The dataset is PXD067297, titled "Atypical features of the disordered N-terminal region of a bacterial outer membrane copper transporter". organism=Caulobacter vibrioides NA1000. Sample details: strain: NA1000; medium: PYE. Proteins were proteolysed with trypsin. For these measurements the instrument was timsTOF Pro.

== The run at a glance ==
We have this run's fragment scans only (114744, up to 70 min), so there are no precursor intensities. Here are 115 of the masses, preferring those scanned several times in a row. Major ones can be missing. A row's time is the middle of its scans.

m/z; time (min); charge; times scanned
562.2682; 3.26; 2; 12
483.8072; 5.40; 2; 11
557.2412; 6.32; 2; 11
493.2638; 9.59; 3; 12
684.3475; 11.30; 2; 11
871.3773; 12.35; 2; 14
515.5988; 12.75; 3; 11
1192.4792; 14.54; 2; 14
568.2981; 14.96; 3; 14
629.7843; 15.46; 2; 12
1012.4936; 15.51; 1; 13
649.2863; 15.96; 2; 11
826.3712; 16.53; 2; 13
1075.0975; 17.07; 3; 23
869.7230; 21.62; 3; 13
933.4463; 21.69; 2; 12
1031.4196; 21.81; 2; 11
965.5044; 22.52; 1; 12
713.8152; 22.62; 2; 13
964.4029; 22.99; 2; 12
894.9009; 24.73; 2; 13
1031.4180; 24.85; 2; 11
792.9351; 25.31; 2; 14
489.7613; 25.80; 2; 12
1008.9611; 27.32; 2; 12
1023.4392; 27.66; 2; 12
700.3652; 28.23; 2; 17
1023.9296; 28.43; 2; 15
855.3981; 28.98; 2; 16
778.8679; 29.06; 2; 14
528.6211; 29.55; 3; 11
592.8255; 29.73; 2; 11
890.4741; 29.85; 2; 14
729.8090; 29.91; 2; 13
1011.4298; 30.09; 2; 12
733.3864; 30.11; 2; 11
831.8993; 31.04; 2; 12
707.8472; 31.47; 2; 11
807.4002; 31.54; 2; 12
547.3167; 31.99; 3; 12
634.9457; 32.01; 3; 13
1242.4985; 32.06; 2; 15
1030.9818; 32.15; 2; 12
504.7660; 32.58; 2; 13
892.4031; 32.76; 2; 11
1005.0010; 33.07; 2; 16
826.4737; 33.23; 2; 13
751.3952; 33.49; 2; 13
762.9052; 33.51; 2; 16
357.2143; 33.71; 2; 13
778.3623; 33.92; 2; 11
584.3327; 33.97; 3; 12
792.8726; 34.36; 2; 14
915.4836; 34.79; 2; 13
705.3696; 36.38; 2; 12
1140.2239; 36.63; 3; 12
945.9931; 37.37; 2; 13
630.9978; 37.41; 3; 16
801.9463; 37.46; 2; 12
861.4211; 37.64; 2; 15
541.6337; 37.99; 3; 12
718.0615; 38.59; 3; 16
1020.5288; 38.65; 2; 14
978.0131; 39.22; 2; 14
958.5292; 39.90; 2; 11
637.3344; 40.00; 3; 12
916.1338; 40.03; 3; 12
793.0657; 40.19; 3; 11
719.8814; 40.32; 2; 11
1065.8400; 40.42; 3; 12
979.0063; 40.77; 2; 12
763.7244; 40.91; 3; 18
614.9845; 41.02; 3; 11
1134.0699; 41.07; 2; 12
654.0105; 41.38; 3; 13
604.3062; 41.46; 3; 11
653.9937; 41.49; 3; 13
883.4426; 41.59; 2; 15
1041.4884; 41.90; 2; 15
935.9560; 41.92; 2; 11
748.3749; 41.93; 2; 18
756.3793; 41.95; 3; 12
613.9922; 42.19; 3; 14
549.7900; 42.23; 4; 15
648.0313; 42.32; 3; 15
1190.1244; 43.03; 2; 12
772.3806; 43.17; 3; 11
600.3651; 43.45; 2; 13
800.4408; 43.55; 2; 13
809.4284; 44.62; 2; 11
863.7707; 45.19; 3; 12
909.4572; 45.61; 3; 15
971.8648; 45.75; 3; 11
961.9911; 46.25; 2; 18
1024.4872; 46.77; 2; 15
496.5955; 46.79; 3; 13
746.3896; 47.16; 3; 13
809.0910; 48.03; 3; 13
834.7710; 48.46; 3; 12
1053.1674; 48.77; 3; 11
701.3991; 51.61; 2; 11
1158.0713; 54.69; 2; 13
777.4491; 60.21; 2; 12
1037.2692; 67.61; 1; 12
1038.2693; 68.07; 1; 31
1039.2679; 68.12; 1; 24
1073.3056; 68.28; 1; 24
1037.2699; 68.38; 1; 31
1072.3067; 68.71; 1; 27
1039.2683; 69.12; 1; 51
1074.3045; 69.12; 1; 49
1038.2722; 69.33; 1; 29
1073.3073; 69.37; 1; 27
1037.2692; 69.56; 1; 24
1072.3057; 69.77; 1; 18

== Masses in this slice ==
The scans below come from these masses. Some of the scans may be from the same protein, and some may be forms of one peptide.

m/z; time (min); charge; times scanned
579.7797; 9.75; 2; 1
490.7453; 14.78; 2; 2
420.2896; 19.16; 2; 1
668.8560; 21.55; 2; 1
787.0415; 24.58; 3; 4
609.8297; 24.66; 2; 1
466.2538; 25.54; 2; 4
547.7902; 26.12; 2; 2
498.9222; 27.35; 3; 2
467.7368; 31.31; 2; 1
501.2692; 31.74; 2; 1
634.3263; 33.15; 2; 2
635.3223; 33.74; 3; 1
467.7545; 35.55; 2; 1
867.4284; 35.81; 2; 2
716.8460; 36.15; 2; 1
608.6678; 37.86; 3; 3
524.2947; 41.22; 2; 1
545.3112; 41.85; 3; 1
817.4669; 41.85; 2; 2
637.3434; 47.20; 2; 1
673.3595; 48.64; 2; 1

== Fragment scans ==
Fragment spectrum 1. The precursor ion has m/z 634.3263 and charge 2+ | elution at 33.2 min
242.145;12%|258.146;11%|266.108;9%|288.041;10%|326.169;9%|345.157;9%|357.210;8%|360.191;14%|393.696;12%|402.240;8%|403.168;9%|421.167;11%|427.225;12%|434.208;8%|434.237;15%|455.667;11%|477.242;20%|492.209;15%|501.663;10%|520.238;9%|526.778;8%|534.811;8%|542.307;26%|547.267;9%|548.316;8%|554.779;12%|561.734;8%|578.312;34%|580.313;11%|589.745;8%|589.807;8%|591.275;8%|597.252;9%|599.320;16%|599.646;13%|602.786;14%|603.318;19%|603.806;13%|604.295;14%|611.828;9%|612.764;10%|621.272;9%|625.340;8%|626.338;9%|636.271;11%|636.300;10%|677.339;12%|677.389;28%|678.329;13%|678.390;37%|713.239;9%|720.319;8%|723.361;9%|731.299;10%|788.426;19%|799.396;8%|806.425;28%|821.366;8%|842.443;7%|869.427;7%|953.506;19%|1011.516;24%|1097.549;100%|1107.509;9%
Putative peptide: AVSGFEVSLSSGK
Probability: 99%
Peak labels:
- b3+, 258.146
- y4-H2O+, 360.191
- y9++, 477.242
- y6+, 578.312
- y12-H2O++, 589.807
- b6+, 591.275
- y7+, 677.389
- y8-H2O+, 788.426
- y8+, 806.425
- y9+, 953.506
- y11+, 1097.549

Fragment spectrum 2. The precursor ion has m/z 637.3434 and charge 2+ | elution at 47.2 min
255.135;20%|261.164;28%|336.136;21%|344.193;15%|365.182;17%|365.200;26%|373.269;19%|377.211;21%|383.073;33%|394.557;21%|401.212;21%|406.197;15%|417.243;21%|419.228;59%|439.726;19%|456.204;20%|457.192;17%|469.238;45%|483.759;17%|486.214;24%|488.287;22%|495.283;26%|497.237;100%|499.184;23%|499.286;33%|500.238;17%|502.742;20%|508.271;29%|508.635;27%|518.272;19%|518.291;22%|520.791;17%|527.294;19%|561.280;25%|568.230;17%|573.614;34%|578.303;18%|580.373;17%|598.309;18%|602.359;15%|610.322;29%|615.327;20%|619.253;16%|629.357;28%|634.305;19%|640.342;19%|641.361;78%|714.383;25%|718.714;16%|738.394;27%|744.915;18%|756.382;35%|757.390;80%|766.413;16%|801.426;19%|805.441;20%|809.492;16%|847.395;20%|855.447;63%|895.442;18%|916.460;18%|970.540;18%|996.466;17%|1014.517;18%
Putative peptide: GTFLVDPQGVIQ
Probability: 60%
Peak labels:
- b4-H2O+, 401.212
- b4+, 419.228
- b5+, 518.291
- y6+, 641.361
- y7+, 756.382
- y8+, 855.447
- b10+, 1014.517

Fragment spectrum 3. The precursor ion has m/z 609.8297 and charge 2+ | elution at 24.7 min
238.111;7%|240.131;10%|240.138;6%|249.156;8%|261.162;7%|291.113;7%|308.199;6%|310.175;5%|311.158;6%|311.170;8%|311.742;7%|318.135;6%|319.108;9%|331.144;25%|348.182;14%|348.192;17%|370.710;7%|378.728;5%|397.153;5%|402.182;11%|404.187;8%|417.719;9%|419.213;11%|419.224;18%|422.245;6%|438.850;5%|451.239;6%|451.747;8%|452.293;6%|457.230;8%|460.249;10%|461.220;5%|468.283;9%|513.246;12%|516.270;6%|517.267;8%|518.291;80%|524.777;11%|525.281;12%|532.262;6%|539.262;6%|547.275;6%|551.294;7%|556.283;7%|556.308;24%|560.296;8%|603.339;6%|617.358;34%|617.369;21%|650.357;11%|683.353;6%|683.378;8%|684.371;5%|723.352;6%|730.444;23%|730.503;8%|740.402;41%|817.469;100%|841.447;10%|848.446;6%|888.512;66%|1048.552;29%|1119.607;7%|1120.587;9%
Putative peptide: VAC[Carbamidomethyl]ASLVVASGGK
Probability: 99%
Peak labels:
- C[Carbamidomethyl]AS internal, 319.108
- b3+, 331.144
- y4+, 348.192
- b4+, 402.182
- y5+, 419.224
- y11-NH3++, 516.270
- y6+, 518.291
- y11++, 524.777
- y11++ iso1, 525.281
- y12-H2O++, 551.294
- y12++, 560.296
- y7+, 617.358
- b7-H2O+, 683.353
- y8+, 730.444
- y9+, 817.469
- y10+, 888.512
- y11+, 1048.552

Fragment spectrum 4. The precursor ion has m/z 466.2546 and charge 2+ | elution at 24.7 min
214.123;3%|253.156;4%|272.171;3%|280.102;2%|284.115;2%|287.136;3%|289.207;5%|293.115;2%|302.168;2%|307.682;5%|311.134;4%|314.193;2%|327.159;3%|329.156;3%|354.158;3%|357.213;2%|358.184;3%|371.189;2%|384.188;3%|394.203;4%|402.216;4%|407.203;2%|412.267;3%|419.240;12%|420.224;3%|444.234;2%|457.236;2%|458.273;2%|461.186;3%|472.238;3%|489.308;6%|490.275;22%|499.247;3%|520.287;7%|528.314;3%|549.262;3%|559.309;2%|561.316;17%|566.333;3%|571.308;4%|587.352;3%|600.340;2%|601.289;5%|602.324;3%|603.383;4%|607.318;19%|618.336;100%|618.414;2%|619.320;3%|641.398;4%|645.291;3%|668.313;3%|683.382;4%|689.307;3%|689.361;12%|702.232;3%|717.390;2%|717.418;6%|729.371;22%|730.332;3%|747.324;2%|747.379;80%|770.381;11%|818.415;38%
Putative peptide: LAEGAAMLR
Probability: 99%
Peak labels:
- b4+, 371.189
- y3-NH3+, 402.216
- y3+, 419.240
- y4+, 490.275
- y5+, 561.316
- y6+, 618.336
- y7-H2O+, 729.371
- y7+, 747.379
- y8+, 818.415

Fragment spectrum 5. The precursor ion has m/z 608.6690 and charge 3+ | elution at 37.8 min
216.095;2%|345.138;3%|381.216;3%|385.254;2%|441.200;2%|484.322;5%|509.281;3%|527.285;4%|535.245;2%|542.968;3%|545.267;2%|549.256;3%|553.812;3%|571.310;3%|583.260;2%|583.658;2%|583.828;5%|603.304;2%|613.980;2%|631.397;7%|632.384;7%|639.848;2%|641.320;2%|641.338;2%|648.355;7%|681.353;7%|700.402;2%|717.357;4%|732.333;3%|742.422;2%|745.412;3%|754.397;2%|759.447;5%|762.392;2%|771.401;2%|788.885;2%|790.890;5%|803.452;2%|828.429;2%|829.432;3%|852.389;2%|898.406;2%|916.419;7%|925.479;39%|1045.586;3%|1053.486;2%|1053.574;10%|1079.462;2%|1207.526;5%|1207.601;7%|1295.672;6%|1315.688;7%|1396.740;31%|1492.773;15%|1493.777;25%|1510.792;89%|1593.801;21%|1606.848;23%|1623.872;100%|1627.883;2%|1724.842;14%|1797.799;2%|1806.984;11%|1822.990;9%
Putative peptide: SLINTEIKPFTAQAYK
Probability: 99%
Peak labels:
- y3+, 381.216
- y4+, 509.281
- y9++, 527.285
- y10++, 583.828
- y11-NH3++, 639.848
- b6-NH3+, 641.320
- y11++, 648.355
- y6+, 681.353
- b7-NH3+, 754.397
- y7+, 828.429
- y8+, 925.479
- y9+, 1053.574
- y12+, 1396.740
- y13-H2O+, 1492.773
- y13-NH3+, 1493.777
- y13+, 1510.792
- y14-NH3+, 1606.848
- y14+, 1623.872

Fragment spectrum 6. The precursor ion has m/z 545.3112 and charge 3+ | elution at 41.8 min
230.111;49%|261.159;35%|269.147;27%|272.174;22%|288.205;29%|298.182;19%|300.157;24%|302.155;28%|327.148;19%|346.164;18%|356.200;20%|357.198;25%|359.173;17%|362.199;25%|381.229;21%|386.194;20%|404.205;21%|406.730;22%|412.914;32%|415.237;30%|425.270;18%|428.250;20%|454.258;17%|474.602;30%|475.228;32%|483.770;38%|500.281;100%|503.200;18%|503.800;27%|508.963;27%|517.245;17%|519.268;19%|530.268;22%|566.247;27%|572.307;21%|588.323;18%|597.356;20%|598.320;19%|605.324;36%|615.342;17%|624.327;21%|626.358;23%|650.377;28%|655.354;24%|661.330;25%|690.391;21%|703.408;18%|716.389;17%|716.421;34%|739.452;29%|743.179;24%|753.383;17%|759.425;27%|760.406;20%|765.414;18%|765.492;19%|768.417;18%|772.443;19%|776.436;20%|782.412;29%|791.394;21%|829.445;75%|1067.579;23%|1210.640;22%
Putative peptide: LTPLSGVALDAVVGHGK
Probability: 60%
Peak labels:
- b4+, 425.270
- y10++, 483.770
- y13++, 605.324
- b7-H2O+, 650.377
- y8+, 782.412

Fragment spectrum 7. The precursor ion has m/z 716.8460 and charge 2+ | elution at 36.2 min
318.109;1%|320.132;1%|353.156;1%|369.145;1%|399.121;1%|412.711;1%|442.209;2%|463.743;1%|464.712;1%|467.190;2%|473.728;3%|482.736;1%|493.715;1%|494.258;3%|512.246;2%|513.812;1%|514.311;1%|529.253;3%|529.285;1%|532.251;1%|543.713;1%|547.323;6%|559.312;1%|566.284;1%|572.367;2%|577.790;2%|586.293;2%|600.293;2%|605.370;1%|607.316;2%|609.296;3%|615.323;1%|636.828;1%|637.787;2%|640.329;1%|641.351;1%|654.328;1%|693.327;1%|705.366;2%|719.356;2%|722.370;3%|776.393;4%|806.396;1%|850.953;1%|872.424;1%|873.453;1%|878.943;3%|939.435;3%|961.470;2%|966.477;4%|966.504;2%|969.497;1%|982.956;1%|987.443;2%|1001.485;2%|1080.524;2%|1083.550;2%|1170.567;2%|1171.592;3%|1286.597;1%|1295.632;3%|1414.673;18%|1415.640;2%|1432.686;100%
Putative peptide: HSQNPFLDEFAK
Probability: 90%
Peak labels:
- b3+, 353.156
- b7++, 412.711
- y4+, 494.258
- y9-NH3++, 532.251
- y5+, 609.296
- y6+, 722.370
- b7-H2O+, 806.396
- b8+, 939.435
- y8+, 966.504
- y9+, 1080.524
- b11+, 1286.597
- y11+, 1295.632
- prec+, 1432.686

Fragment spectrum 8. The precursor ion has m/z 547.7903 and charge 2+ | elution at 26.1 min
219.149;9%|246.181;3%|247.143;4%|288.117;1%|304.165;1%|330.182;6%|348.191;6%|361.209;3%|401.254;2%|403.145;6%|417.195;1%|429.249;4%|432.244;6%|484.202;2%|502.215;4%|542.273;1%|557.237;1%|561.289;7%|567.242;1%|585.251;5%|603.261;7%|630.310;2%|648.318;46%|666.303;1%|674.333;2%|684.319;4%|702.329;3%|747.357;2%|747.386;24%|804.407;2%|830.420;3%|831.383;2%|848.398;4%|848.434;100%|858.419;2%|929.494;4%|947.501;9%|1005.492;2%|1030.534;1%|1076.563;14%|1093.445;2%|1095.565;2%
Putative peptide: FVTVSEADVK
Probability: 99%
Peak labels:
- a2+, 219.149
- y2+, 246.181
- b2+, 247.143
- SEA internal, 288.117
- b3-H2O+, 330.182
- b3+, 348.191
- y3+, 361.209
- SEAD internal, 403.145
- TVSE internal, 417.195
- b4-H2O+, 429.249
- y4+, 432.244
- y5+, 561.289
- y6-H2O+, 630.310
- y6+, 648.318
- y7+, 747.386
- y8-H2O+, 830.420
- b8-H2O+, 831.383
- y8+, 848.434
- y9-H2O+, 929.494
- y9+, 947.501

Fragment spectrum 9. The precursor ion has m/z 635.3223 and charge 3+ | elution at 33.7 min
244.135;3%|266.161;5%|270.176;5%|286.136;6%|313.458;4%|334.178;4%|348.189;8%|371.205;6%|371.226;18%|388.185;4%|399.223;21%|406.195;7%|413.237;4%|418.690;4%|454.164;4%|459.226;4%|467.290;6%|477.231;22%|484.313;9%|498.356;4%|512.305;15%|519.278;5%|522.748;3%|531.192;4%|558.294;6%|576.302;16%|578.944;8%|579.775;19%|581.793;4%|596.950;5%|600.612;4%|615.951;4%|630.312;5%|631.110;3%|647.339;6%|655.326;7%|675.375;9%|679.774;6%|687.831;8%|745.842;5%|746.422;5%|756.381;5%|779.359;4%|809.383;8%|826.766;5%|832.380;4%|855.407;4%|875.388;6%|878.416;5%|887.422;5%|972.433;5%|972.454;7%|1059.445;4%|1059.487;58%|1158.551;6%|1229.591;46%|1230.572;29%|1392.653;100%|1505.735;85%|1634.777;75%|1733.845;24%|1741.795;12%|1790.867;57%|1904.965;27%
Putative peptide: LGVEIYAVSTDTHFSHK
Probability: 99%
Peak labels:
- y2-H2O+, 266.161
- b3+, 270.176
- YAV internal, 334.178
- IYA internal, 348.189
- y3+, 371.205
- a4+, 371.226
- EIY-H2O internal, 388.185
- b4+, 399.223
- EIY internal, 406.195
- EIYA internal, 477.231
- a5+, 484.313
- b5+, 512.305
- y10++, 579.775
- y5+, 655.326
- b6+, 675.375
- y12-H2O++, 687.831
- y6+, 756.381
- y14-NH3++, 809.383
- y16-NH3++, 887.422
- y8+, 972.454
- y9+, 1059.487
- y10+, 1158.551
- y11+, 1229.591
- y12+, 1392.653
- y13+, 1505.735
- y14+, 1634.777
- y15+, 1733.845
- y16+, 1790.867

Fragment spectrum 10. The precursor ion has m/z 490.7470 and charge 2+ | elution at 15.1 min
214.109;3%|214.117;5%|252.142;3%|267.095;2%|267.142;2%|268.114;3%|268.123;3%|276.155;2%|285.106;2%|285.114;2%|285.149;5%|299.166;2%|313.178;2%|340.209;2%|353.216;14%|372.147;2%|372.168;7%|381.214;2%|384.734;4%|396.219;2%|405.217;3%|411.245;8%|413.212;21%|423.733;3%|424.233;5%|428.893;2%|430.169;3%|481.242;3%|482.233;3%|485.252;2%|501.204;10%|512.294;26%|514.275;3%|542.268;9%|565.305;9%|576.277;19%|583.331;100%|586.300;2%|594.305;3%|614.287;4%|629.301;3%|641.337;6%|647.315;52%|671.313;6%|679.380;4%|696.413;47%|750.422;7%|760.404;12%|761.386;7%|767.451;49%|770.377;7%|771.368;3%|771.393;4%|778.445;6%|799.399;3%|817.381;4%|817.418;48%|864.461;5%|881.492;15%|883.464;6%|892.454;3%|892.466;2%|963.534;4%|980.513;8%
Putative peptide: YGIAYHEK
Probability: 99%
Peak labels:
- y2+, 276.155
- AYH internal, 372.168
- b4+, 405.217
- y3+, 413.212
- YHE internal, 430.169
- prec-NH3++, 482.233
- IAYH internal, 485.252
- y4+, 576.277
- y5-H2O+, 629.301
- y5+, 647.315
- y6+, 760.404
- y7-H2O+, 799.399
- y7+, 817.418
Likely also present: VNAIATVHR, charge 2, m/z 490.79; its peaks: b2+ 214.117, y3+ 411.245, y4+ 512.294, y5+ 583.331, y6+ 696.413, y7+ 767.451, y8+ 881.492

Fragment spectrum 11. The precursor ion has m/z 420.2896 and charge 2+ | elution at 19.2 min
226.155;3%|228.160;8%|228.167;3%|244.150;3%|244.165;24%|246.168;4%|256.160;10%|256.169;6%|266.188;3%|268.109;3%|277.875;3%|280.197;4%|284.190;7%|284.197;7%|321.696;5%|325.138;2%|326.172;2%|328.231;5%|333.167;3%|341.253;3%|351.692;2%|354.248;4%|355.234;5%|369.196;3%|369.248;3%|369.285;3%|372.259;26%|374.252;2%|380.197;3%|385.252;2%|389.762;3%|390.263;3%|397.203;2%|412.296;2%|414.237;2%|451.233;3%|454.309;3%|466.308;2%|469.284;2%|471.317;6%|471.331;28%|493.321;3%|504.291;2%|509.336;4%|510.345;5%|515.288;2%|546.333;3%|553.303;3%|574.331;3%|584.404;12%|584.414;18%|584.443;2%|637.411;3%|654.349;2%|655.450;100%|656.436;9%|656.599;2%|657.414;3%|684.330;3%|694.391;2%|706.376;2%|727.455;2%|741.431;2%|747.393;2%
Putative peptide: AIALVKPK
Probability: 99%
Peak labels:
- y2-H2O+, 226.155
- a3+, 228.167
- y2+, 244.165
- b3+, 256.169
- y5-NH3++, 284.197
- y6++, 328.231
- a4+, 341.253
- y3-H2O+, 354.248
- y3-NH3+, 355.234
- b4+, 369.248
- y3+, 372.259
- y4-NH3+, 454.309
- y4+, 471.331
- y5+, 584.414
- y6+, 655.450

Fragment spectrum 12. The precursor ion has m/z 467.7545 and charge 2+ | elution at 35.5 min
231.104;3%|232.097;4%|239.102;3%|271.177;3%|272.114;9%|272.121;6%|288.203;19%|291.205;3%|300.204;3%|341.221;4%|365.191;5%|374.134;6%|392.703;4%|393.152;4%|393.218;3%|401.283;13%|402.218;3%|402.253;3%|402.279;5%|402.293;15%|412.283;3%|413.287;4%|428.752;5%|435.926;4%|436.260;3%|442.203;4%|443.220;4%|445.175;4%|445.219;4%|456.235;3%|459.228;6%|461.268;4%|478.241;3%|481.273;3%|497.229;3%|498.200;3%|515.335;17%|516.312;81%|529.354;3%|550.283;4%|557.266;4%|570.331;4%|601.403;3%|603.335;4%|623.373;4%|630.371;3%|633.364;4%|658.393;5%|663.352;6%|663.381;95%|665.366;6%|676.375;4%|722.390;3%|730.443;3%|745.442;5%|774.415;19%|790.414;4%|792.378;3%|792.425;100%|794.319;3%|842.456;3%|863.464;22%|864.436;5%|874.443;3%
Putative peptide: AAEFDLIR
Probability: 99%
Peak labels:
- y2-NH3+, 271.177
- b3+, 272.121
- y2+, 288.203
- y3+, 401.283
- y4+, 516.312
- y5+, 663.381
- y6-H2O+, 774.415
- y6+, 792.425
- y7+, 863.464

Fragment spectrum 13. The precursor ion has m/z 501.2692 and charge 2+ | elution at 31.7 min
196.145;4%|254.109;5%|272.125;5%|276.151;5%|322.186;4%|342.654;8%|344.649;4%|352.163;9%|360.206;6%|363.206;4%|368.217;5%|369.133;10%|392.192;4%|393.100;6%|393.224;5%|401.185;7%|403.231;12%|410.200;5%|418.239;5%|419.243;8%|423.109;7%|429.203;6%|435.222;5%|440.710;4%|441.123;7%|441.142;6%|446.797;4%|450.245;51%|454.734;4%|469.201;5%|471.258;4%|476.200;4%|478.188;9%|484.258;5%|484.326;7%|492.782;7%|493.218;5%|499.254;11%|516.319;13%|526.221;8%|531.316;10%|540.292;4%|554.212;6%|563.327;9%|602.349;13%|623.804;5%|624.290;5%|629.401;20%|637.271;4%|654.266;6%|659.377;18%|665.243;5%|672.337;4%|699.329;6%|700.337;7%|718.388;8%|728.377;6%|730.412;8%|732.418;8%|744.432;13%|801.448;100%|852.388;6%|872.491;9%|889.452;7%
Putative peptide: no reliable match

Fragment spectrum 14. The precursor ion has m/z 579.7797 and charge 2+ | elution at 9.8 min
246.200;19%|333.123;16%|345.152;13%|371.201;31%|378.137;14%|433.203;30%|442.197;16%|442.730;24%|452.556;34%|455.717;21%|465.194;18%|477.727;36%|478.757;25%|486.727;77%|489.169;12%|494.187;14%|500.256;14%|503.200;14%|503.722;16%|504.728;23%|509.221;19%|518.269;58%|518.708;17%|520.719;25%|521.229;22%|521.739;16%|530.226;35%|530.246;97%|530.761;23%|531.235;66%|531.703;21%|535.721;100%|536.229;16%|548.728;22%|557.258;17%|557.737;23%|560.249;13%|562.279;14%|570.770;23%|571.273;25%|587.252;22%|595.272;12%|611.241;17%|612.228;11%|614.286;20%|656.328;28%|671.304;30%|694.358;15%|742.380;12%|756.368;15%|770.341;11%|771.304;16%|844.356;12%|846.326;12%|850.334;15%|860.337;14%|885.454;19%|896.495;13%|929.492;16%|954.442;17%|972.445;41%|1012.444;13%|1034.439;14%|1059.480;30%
Against scan 9, the neutral mass is about 745.40 Da lighter. Recurring here: scan 9's y3+, y6+, y8+ and y9+.
Putative peptide: VSTDTHFSHK
Probability: 99%
Peak labels:
- y3+, 371.201
- y8-H2O++, 477.727
- y8++, 486.727
- y4-H2O+, 500.256
- HFSH internal, 509.221
- y4+, 518.269
- y9++, 530.246
- prec-H2O++, 570.770
- prec-H2O++ iso1, 571.273
- y6+, 756.368
- b7-H2O+, 770.341
- y8-H2O+, 954.442
- y8+, 972.445
- b9+, 1012.444
- y9+, 1059.480

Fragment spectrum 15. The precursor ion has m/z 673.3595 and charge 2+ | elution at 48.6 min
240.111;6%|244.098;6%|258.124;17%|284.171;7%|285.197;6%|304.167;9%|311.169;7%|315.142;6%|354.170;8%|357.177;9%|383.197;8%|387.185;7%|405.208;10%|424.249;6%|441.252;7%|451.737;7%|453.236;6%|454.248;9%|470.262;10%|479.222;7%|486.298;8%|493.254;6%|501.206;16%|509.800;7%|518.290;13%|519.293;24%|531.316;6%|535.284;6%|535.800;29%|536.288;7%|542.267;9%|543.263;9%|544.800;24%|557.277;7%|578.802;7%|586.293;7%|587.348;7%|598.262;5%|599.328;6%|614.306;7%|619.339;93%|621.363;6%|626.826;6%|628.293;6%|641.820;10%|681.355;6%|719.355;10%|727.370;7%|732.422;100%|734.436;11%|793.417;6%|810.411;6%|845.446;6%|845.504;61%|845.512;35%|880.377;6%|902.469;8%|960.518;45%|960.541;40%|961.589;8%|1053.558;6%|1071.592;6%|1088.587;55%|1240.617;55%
Putative peptide: AWQDLLTLTER
Probability: 99%
Peak labels:
- b2-H2O+, 240.111
- b2+, 258.124
- y2+, 304.167
- WQ internal, 315.142
- QDL internal, 357.177
- y3+, 405.208
- QDLL internal, 470.262
- b4+, 501.206
- y4+, 518.290
- y9-H2O++, 535.800
- y9-NH3++, 536.288
- y9++, 544.800
- y5+, 619.339
- b6+, 727.370
- y6+, 732.422
- b7-H2O+, 810.411
- y7+, 845.512
- y8+, 960.541
- y9+, 1088.587

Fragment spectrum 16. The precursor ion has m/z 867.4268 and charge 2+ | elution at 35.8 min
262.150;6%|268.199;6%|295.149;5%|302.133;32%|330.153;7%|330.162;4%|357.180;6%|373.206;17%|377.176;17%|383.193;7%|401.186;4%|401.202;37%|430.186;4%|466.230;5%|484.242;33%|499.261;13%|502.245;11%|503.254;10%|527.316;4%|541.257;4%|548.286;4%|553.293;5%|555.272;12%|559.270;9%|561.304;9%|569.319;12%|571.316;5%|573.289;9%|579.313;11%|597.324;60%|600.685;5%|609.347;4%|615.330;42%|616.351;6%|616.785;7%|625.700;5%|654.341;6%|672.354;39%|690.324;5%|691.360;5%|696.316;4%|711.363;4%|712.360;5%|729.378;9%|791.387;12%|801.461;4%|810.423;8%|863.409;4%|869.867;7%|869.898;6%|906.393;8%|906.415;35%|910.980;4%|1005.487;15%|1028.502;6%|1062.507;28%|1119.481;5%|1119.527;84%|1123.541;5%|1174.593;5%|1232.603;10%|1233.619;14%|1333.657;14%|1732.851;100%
Putative peptide: TAEVTLGGVDTEALDSR
Probability: 99%
Peak labels:
- y2+, 262.150
- b3+, 302.133
- a4+, 373.206
- y3+, 377.176
- b4-H2O+, 383.193
- b4+, 401.202
- b5-H2O+, 484.242
- b5+, 502.245
- y9++, 503.254
- y5+, 561.304
- b6-H2O+, 597.324
- b6+, 615.330
- b7-H2O+, 654.341
- b7+, 672.354
- b8-H2O+, 711.363
- b8+, 729.378
- y7+, 791.387
- b9-H2O+, 810.423
- y8+, 906.415
- y9+, 1005.487
- y10+, 1062.507
- y11+, 1119.527
- y12+, 1232.603
- y13+, 1333.657

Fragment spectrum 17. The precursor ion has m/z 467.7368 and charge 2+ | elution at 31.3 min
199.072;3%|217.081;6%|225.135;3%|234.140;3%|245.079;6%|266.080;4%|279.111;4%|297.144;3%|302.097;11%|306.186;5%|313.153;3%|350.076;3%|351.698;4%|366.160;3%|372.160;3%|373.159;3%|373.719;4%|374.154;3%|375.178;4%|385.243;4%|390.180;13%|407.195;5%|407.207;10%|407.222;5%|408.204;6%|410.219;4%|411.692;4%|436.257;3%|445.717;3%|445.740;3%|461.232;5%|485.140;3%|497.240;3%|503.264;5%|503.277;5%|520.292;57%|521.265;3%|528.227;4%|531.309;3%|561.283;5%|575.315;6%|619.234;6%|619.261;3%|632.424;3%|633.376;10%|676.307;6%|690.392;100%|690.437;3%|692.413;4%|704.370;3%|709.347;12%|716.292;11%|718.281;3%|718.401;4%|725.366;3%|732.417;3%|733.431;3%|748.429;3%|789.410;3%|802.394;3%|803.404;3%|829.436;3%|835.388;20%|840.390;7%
Putative peptide: DEGILTMR
Probability: 99%
Peak labels:
- a2+, 217.081
- b2+, 245.079
- b3+, 302.097
- GILT internal, 385.243
- y3-NH3+, 390.180
- y3+, 407.207
- y7++, 410.219
- y4-NH3+, 503.264
- y4+, 520.292
- y5+, 633.376
- y6+, 690.392

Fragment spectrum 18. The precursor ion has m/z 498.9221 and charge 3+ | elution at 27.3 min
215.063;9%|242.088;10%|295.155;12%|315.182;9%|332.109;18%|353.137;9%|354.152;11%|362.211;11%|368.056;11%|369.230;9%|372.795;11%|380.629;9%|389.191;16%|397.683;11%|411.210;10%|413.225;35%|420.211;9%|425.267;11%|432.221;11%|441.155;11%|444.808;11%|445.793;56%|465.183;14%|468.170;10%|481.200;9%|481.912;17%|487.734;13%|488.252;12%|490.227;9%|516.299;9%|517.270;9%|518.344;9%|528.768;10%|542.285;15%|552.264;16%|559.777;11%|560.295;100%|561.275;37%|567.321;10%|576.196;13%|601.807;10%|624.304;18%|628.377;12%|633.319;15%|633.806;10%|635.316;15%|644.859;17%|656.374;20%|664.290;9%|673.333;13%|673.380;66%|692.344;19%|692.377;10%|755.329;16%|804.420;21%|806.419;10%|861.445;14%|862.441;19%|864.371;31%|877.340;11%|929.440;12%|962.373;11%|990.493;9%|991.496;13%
Putative peptide: TKFQEGMLFTHR
Probability: 99%
Peak labels:
- y2-NH3+, 295.155
- LFT internal, 362.211
- y3+, 413.225
- b4-NH3+, 488.252
- y4-H2O+, 542.285
- y9++, 559.777
- y4+, 560.295
- y10-H2O++, 624.304
- y10++, 633.319
- b6-H2O+, 673.333
- y5+, 673.380
- y6+, 804.420
- y7+, 861.445
- y8+, 990.493

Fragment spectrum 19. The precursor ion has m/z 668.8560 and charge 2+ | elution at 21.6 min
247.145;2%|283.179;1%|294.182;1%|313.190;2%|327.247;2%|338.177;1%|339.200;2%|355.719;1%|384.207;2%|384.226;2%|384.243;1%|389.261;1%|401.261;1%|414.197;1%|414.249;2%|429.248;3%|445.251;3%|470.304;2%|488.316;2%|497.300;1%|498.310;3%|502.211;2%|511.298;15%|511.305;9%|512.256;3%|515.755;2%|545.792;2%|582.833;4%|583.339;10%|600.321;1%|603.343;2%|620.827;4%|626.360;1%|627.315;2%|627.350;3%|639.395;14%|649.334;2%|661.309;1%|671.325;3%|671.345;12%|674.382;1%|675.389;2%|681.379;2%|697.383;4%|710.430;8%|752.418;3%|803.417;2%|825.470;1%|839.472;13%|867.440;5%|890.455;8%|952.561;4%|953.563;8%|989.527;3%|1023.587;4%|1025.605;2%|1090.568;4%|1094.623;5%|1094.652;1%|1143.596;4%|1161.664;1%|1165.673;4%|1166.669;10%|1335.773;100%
Putative peptide: FVTVSEADVK[Carbamidomethyl]GK
Probability: 35%
Peak labels:
- b2+, 247.145
- b4-H2O+, 429.248
- y4-H2O+, 470.304
- y4+, 488.316
- y10++, 545.792
- y5+, 603.343
- y6+, 674.382
- y7+, 803.417
- y8+, 890.455
- y9+, 989.527
- y10+, 1090.568

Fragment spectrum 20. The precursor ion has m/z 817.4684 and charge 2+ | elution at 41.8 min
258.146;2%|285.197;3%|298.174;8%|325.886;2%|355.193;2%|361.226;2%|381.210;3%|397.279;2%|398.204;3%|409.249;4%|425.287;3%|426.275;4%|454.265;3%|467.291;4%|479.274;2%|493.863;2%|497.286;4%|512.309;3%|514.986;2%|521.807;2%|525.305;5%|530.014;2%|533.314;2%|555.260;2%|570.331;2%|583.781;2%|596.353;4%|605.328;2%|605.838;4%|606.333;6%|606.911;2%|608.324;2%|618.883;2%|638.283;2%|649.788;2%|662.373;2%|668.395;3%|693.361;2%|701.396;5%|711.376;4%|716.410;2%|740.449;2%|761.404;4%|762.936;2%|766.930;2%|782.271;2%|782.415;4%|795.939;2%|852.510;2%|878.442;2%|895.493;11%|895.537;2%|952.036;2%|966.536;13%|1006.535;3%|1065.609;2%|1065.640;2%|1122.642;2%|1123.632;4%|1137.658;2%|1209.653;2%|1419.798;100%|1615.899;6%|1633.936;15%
Putative peptide: LTPLSGVALDAVVGHGK
Probability: 99%
Peak labels:
- LSG internal, 258.146
- PLS internal, 298.174
- PLSGV internal, 454.265
- y5+, 497.286
- b5+, 512.309
- PLSGVA internal, 525.305
- y11++, 533.314
- y6+, 596.353
- y13++, 605.328
- b7+, 668.395
- y15-H2O++, 701.396
- y8+, 782.415
- b9+, 852.510
- y9+, 895.493
- y10+, 966.536
- y11+, 1065.609
- y12+, 1122.642
- b12+, 1137.658
- y13+, 1209.653
- y15+, 1419.798
- prec+, 1633.936

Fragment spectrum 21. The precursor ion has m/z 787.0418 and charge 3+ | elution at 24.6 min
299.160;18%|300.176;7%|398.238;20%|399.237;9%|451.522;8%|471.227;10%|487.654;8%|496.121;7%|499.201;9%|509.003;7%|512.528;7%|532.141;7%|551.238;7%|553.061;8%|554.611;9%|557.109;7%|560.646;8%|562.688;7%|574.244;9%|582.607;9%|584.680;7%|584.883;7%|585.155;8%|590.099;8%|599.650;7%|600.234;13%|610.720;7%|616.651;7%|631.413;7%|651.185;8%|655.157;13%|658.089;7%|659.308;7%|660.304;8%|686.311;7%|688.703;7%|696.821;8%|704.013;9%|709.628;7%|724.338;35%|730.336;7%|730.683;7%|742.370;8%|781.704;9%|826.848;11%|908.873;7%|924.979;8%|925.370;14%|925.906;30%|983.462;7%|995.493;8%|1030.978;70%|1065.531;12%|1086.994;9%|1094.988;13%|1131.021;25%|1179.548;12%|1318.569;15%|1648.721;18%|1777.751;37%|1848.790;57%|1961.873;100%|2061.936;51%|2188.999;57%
Putative peptide: VAQVIAEEEAPDKGNIADC[Carbamidomethyl]SDK
Probability: 90%
Peak labels:
- b4+, 398.238
- y12++, 660.304
- y20+++, 730.336
- y19++, 1030.978
- y20++, 1094.988
- y15+, 1648.721
- y16+, 1777.751
- y17+, 1848.790
- y18+, 1961.873
- y20+, 2188.999

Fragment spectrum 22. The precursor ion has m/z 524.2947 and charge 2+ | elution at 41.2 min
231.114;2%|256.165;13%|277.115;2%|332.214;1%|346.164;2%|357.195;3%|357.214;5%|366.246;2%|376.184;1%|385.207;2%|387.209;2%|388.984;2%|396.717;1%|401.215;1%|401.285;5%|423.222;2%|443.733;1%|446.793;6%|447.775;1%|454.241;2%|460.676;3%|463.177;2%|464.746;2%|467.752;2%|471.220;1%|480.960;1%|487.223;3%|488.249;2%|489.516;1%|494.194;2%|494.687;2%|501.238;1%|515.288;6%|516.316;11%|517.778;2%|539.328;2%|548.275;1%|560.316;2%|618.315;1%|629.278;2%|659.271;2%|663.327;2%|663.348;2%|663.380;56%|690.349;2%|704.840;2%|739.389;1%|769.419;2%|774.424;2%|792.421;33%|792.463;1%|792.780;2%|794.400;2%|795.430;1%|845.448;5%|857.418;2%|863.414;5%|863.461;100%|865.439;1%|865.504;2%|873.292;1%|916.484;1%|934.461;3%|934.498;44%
Relative to scan 12, the neutral mass is about 113.08 Da heavier. Recurring here: that scan's y3+, y4+, y5+, y6+ and y7+. Moved by the same mass: that scan's b3+ to 385.207 (b4+ here).
Putative peptide: LAAEFDLIR
Probability: 99%
Peak labels:
- b3+, 256.165
- EF internal, 277.115
- a4+, 357.214
- FDL internal, 376.184
- b4+, 385.207
- y6++, 396.717
- y3+, 401.285
- AEFD internal, 463.177
- y8++, 467.752
- prec-H2O++, 515.288
- y4+, 516.316
- y5+, 663.380
- y6+, 792.421
- y7-H2O+, 845.448
- y7+, 863.461
- y8-H2O+, 916.484
- y8+, 934.498

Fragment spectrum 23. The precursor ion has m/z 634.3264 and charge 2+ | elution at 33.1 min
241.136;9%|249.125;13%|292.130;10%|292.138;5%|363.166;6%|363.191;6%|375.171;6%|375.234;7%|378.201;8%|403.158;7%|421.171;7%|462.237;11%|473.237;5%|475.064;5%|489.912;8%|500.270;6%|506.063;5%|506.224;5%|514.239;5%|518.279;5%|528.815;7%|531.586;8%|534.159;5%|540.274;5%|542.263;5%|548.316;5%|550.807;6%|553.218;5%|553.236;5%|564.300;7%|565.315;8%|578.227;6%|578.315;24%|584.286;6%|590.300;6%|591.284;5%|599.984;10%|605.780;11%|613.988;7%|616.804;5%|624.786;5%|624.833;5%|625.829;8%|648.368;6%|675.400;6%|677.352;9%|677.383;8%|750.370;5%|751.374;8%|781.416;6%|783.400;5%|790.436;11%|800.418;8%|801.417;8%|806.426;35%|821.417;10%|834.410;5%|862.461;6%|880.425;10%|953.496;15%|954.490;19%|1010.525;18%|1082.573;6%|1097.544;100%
The same precursor as scan 1 and at about the same time. The peaks in common include that scan's b6+, y6+, y7+, y8+, y9+ and y11+.
Putative peptide: AVSGFEVSLSSGK
Probability: 99%
Peak labels:
- SGF internal, 292.130
- y4+, 378.201
- SGFE internal, 421.171
- b5+, 462.237
- y11-H2O++, 540.274
- y6+, 578.315
- y12-NH3++, 590.300
- b6+, 591.284
- prec-NH3++, 625.829
- y7+, 677.383
- y8+, 806.426
- y9+, 953.496
- y10+, 1010.525
- y11+, 1097.544

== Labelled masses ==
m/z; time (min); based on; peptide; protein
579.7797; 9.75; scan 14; VSTDTHFSHK; Alkyl hydroperoxide reductase C (A0A0H3CDP2)
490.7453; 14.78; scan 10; YGIAYHEK; NAD(FAD)-utilizing dehydrogenase (A0A0H3C7P9)
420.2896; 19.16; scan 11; AIALVKPK; Type-4 uracil-DNA glycosylase (A0A0H3C7U1)
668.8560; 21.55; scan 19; FVTVSEADVK[Carbamidomethyl]GK (only a guess); Alkyl hydroperoxide reductase C (A0A0H3CDP2), if the peptide is right
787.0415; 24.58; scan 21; VAQVIAEEEAPDKGNIADC[Carbamidomethyl]SDK; NAD(FAD)-utilizing dehydrogenase (A0A0H3C7P9)
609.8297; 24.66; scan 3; VAC[Carbamidomethyl]ASLVVASGGK; NAD(FAD)-utilizing dehydrogenase (A0A0H3C7P9)
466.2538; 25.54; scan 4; LAEGAAMLR; Type-4 uracil-DNA glycosylase (A0A0H3C7U1)
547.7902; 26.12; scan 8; FVTVSEADVK; Alkyl hydroperoxide reductase C (A0A0H3CDP2)
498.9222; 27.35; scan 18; TKFQEGMLFTHR; NAD(FAD)-utilizing dehydrogenase (A0A0H3C7P9)
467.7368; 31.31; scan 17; DEGILTMR; Type-4 uracil-DNA glycosylase (A0A0H3C7U1)
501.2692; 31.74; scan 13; no label; -
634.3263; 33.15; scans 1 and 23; AVSGFEVSLSSGK; NAD(FAD)-utilizing dehydrogenase (A0A0H3C7P9)
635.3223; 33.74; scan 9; LGVEIYAVSTDTHFSHK; Alkyl hydroperoxide reductase C (A0A0H3CDP2)
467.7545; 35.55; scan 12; AAEFDLIR; BMFP membrane fusogenic protein (A0A0H3C618)
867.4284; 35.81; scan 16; TAEVTLGGVDTEALDSR; NAD(FAD)-utilizing dehydrogenase (A0A0H3C7P9)
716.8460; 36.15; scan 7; HSQNPFLDEFAK; BMFP membrane fusogenic protein (A0A0H3C618)
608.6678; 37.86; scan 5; SLINTEIKPFTAQAYK; Alkyl hydroperoxide reductase C (A0A0H3CDP2)
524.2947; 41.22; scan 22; LAAEFDLIR; BMFP membrane fusogenic protein (A0A0H3C618)
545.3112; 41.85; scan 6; LTPLSGVALDAVVGHGK (uncertain); NAD(FAD)-utilizing dehydrogenase (A0A0H3C7P9), if the peptide is right
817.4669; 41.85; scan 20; LTPLSGVALDAVVGHGK; NAD(FAD)-utilizing dehydrogenase (A0A0H3C7P9)
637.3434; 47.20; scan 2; GTFLVDPQGVIQ (uncertain); Alkyl hydroperoxide reductase C (A0A0H3CDP2), if the peptide is right
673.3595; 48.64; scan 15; AWQDLLTLTER; Type-4 uracil-DNA glycosylase (A0A0H3C7U1)

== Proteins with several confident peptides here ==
- Scans 1, 3, 10, 16, 18, 20, 21 and 23: 7 peptides of NAD(FAD)-utilizing dehydrogenase (CCNA_01545, A0A0H3C7P9). These scans cover residues 89-96, 137-162, 204-232, 290-311 and 335-351 of its 393 residues. Scan 6 may belong here too.
- Scans 4, 11, 15 and 17: 4 peptides of Type-4 uracil-DNA glycosylase (CCNA_01394, A0A0H3C7U1). These scans cover residues 34-42, 188-195, 212-219 and 255-265 of its 273 residues.
- Scans 5, 8, 9 and 14: 4 peptides of Alkyl hydroperoxide reductase C (CCNA_03012, A0A0H3CDP2). These scans cover residues 2-17, 21-30 and 64-80 of its 187 residues. Scans 2 and 19 may belong here too.
- Scans 7, 12 and 22: 3 peptides of BMFP membrane fusogenic protein (CCNA_00526, A0A0H3C618). These scans cover residues 2-13 and 40-48 of its 85 residues.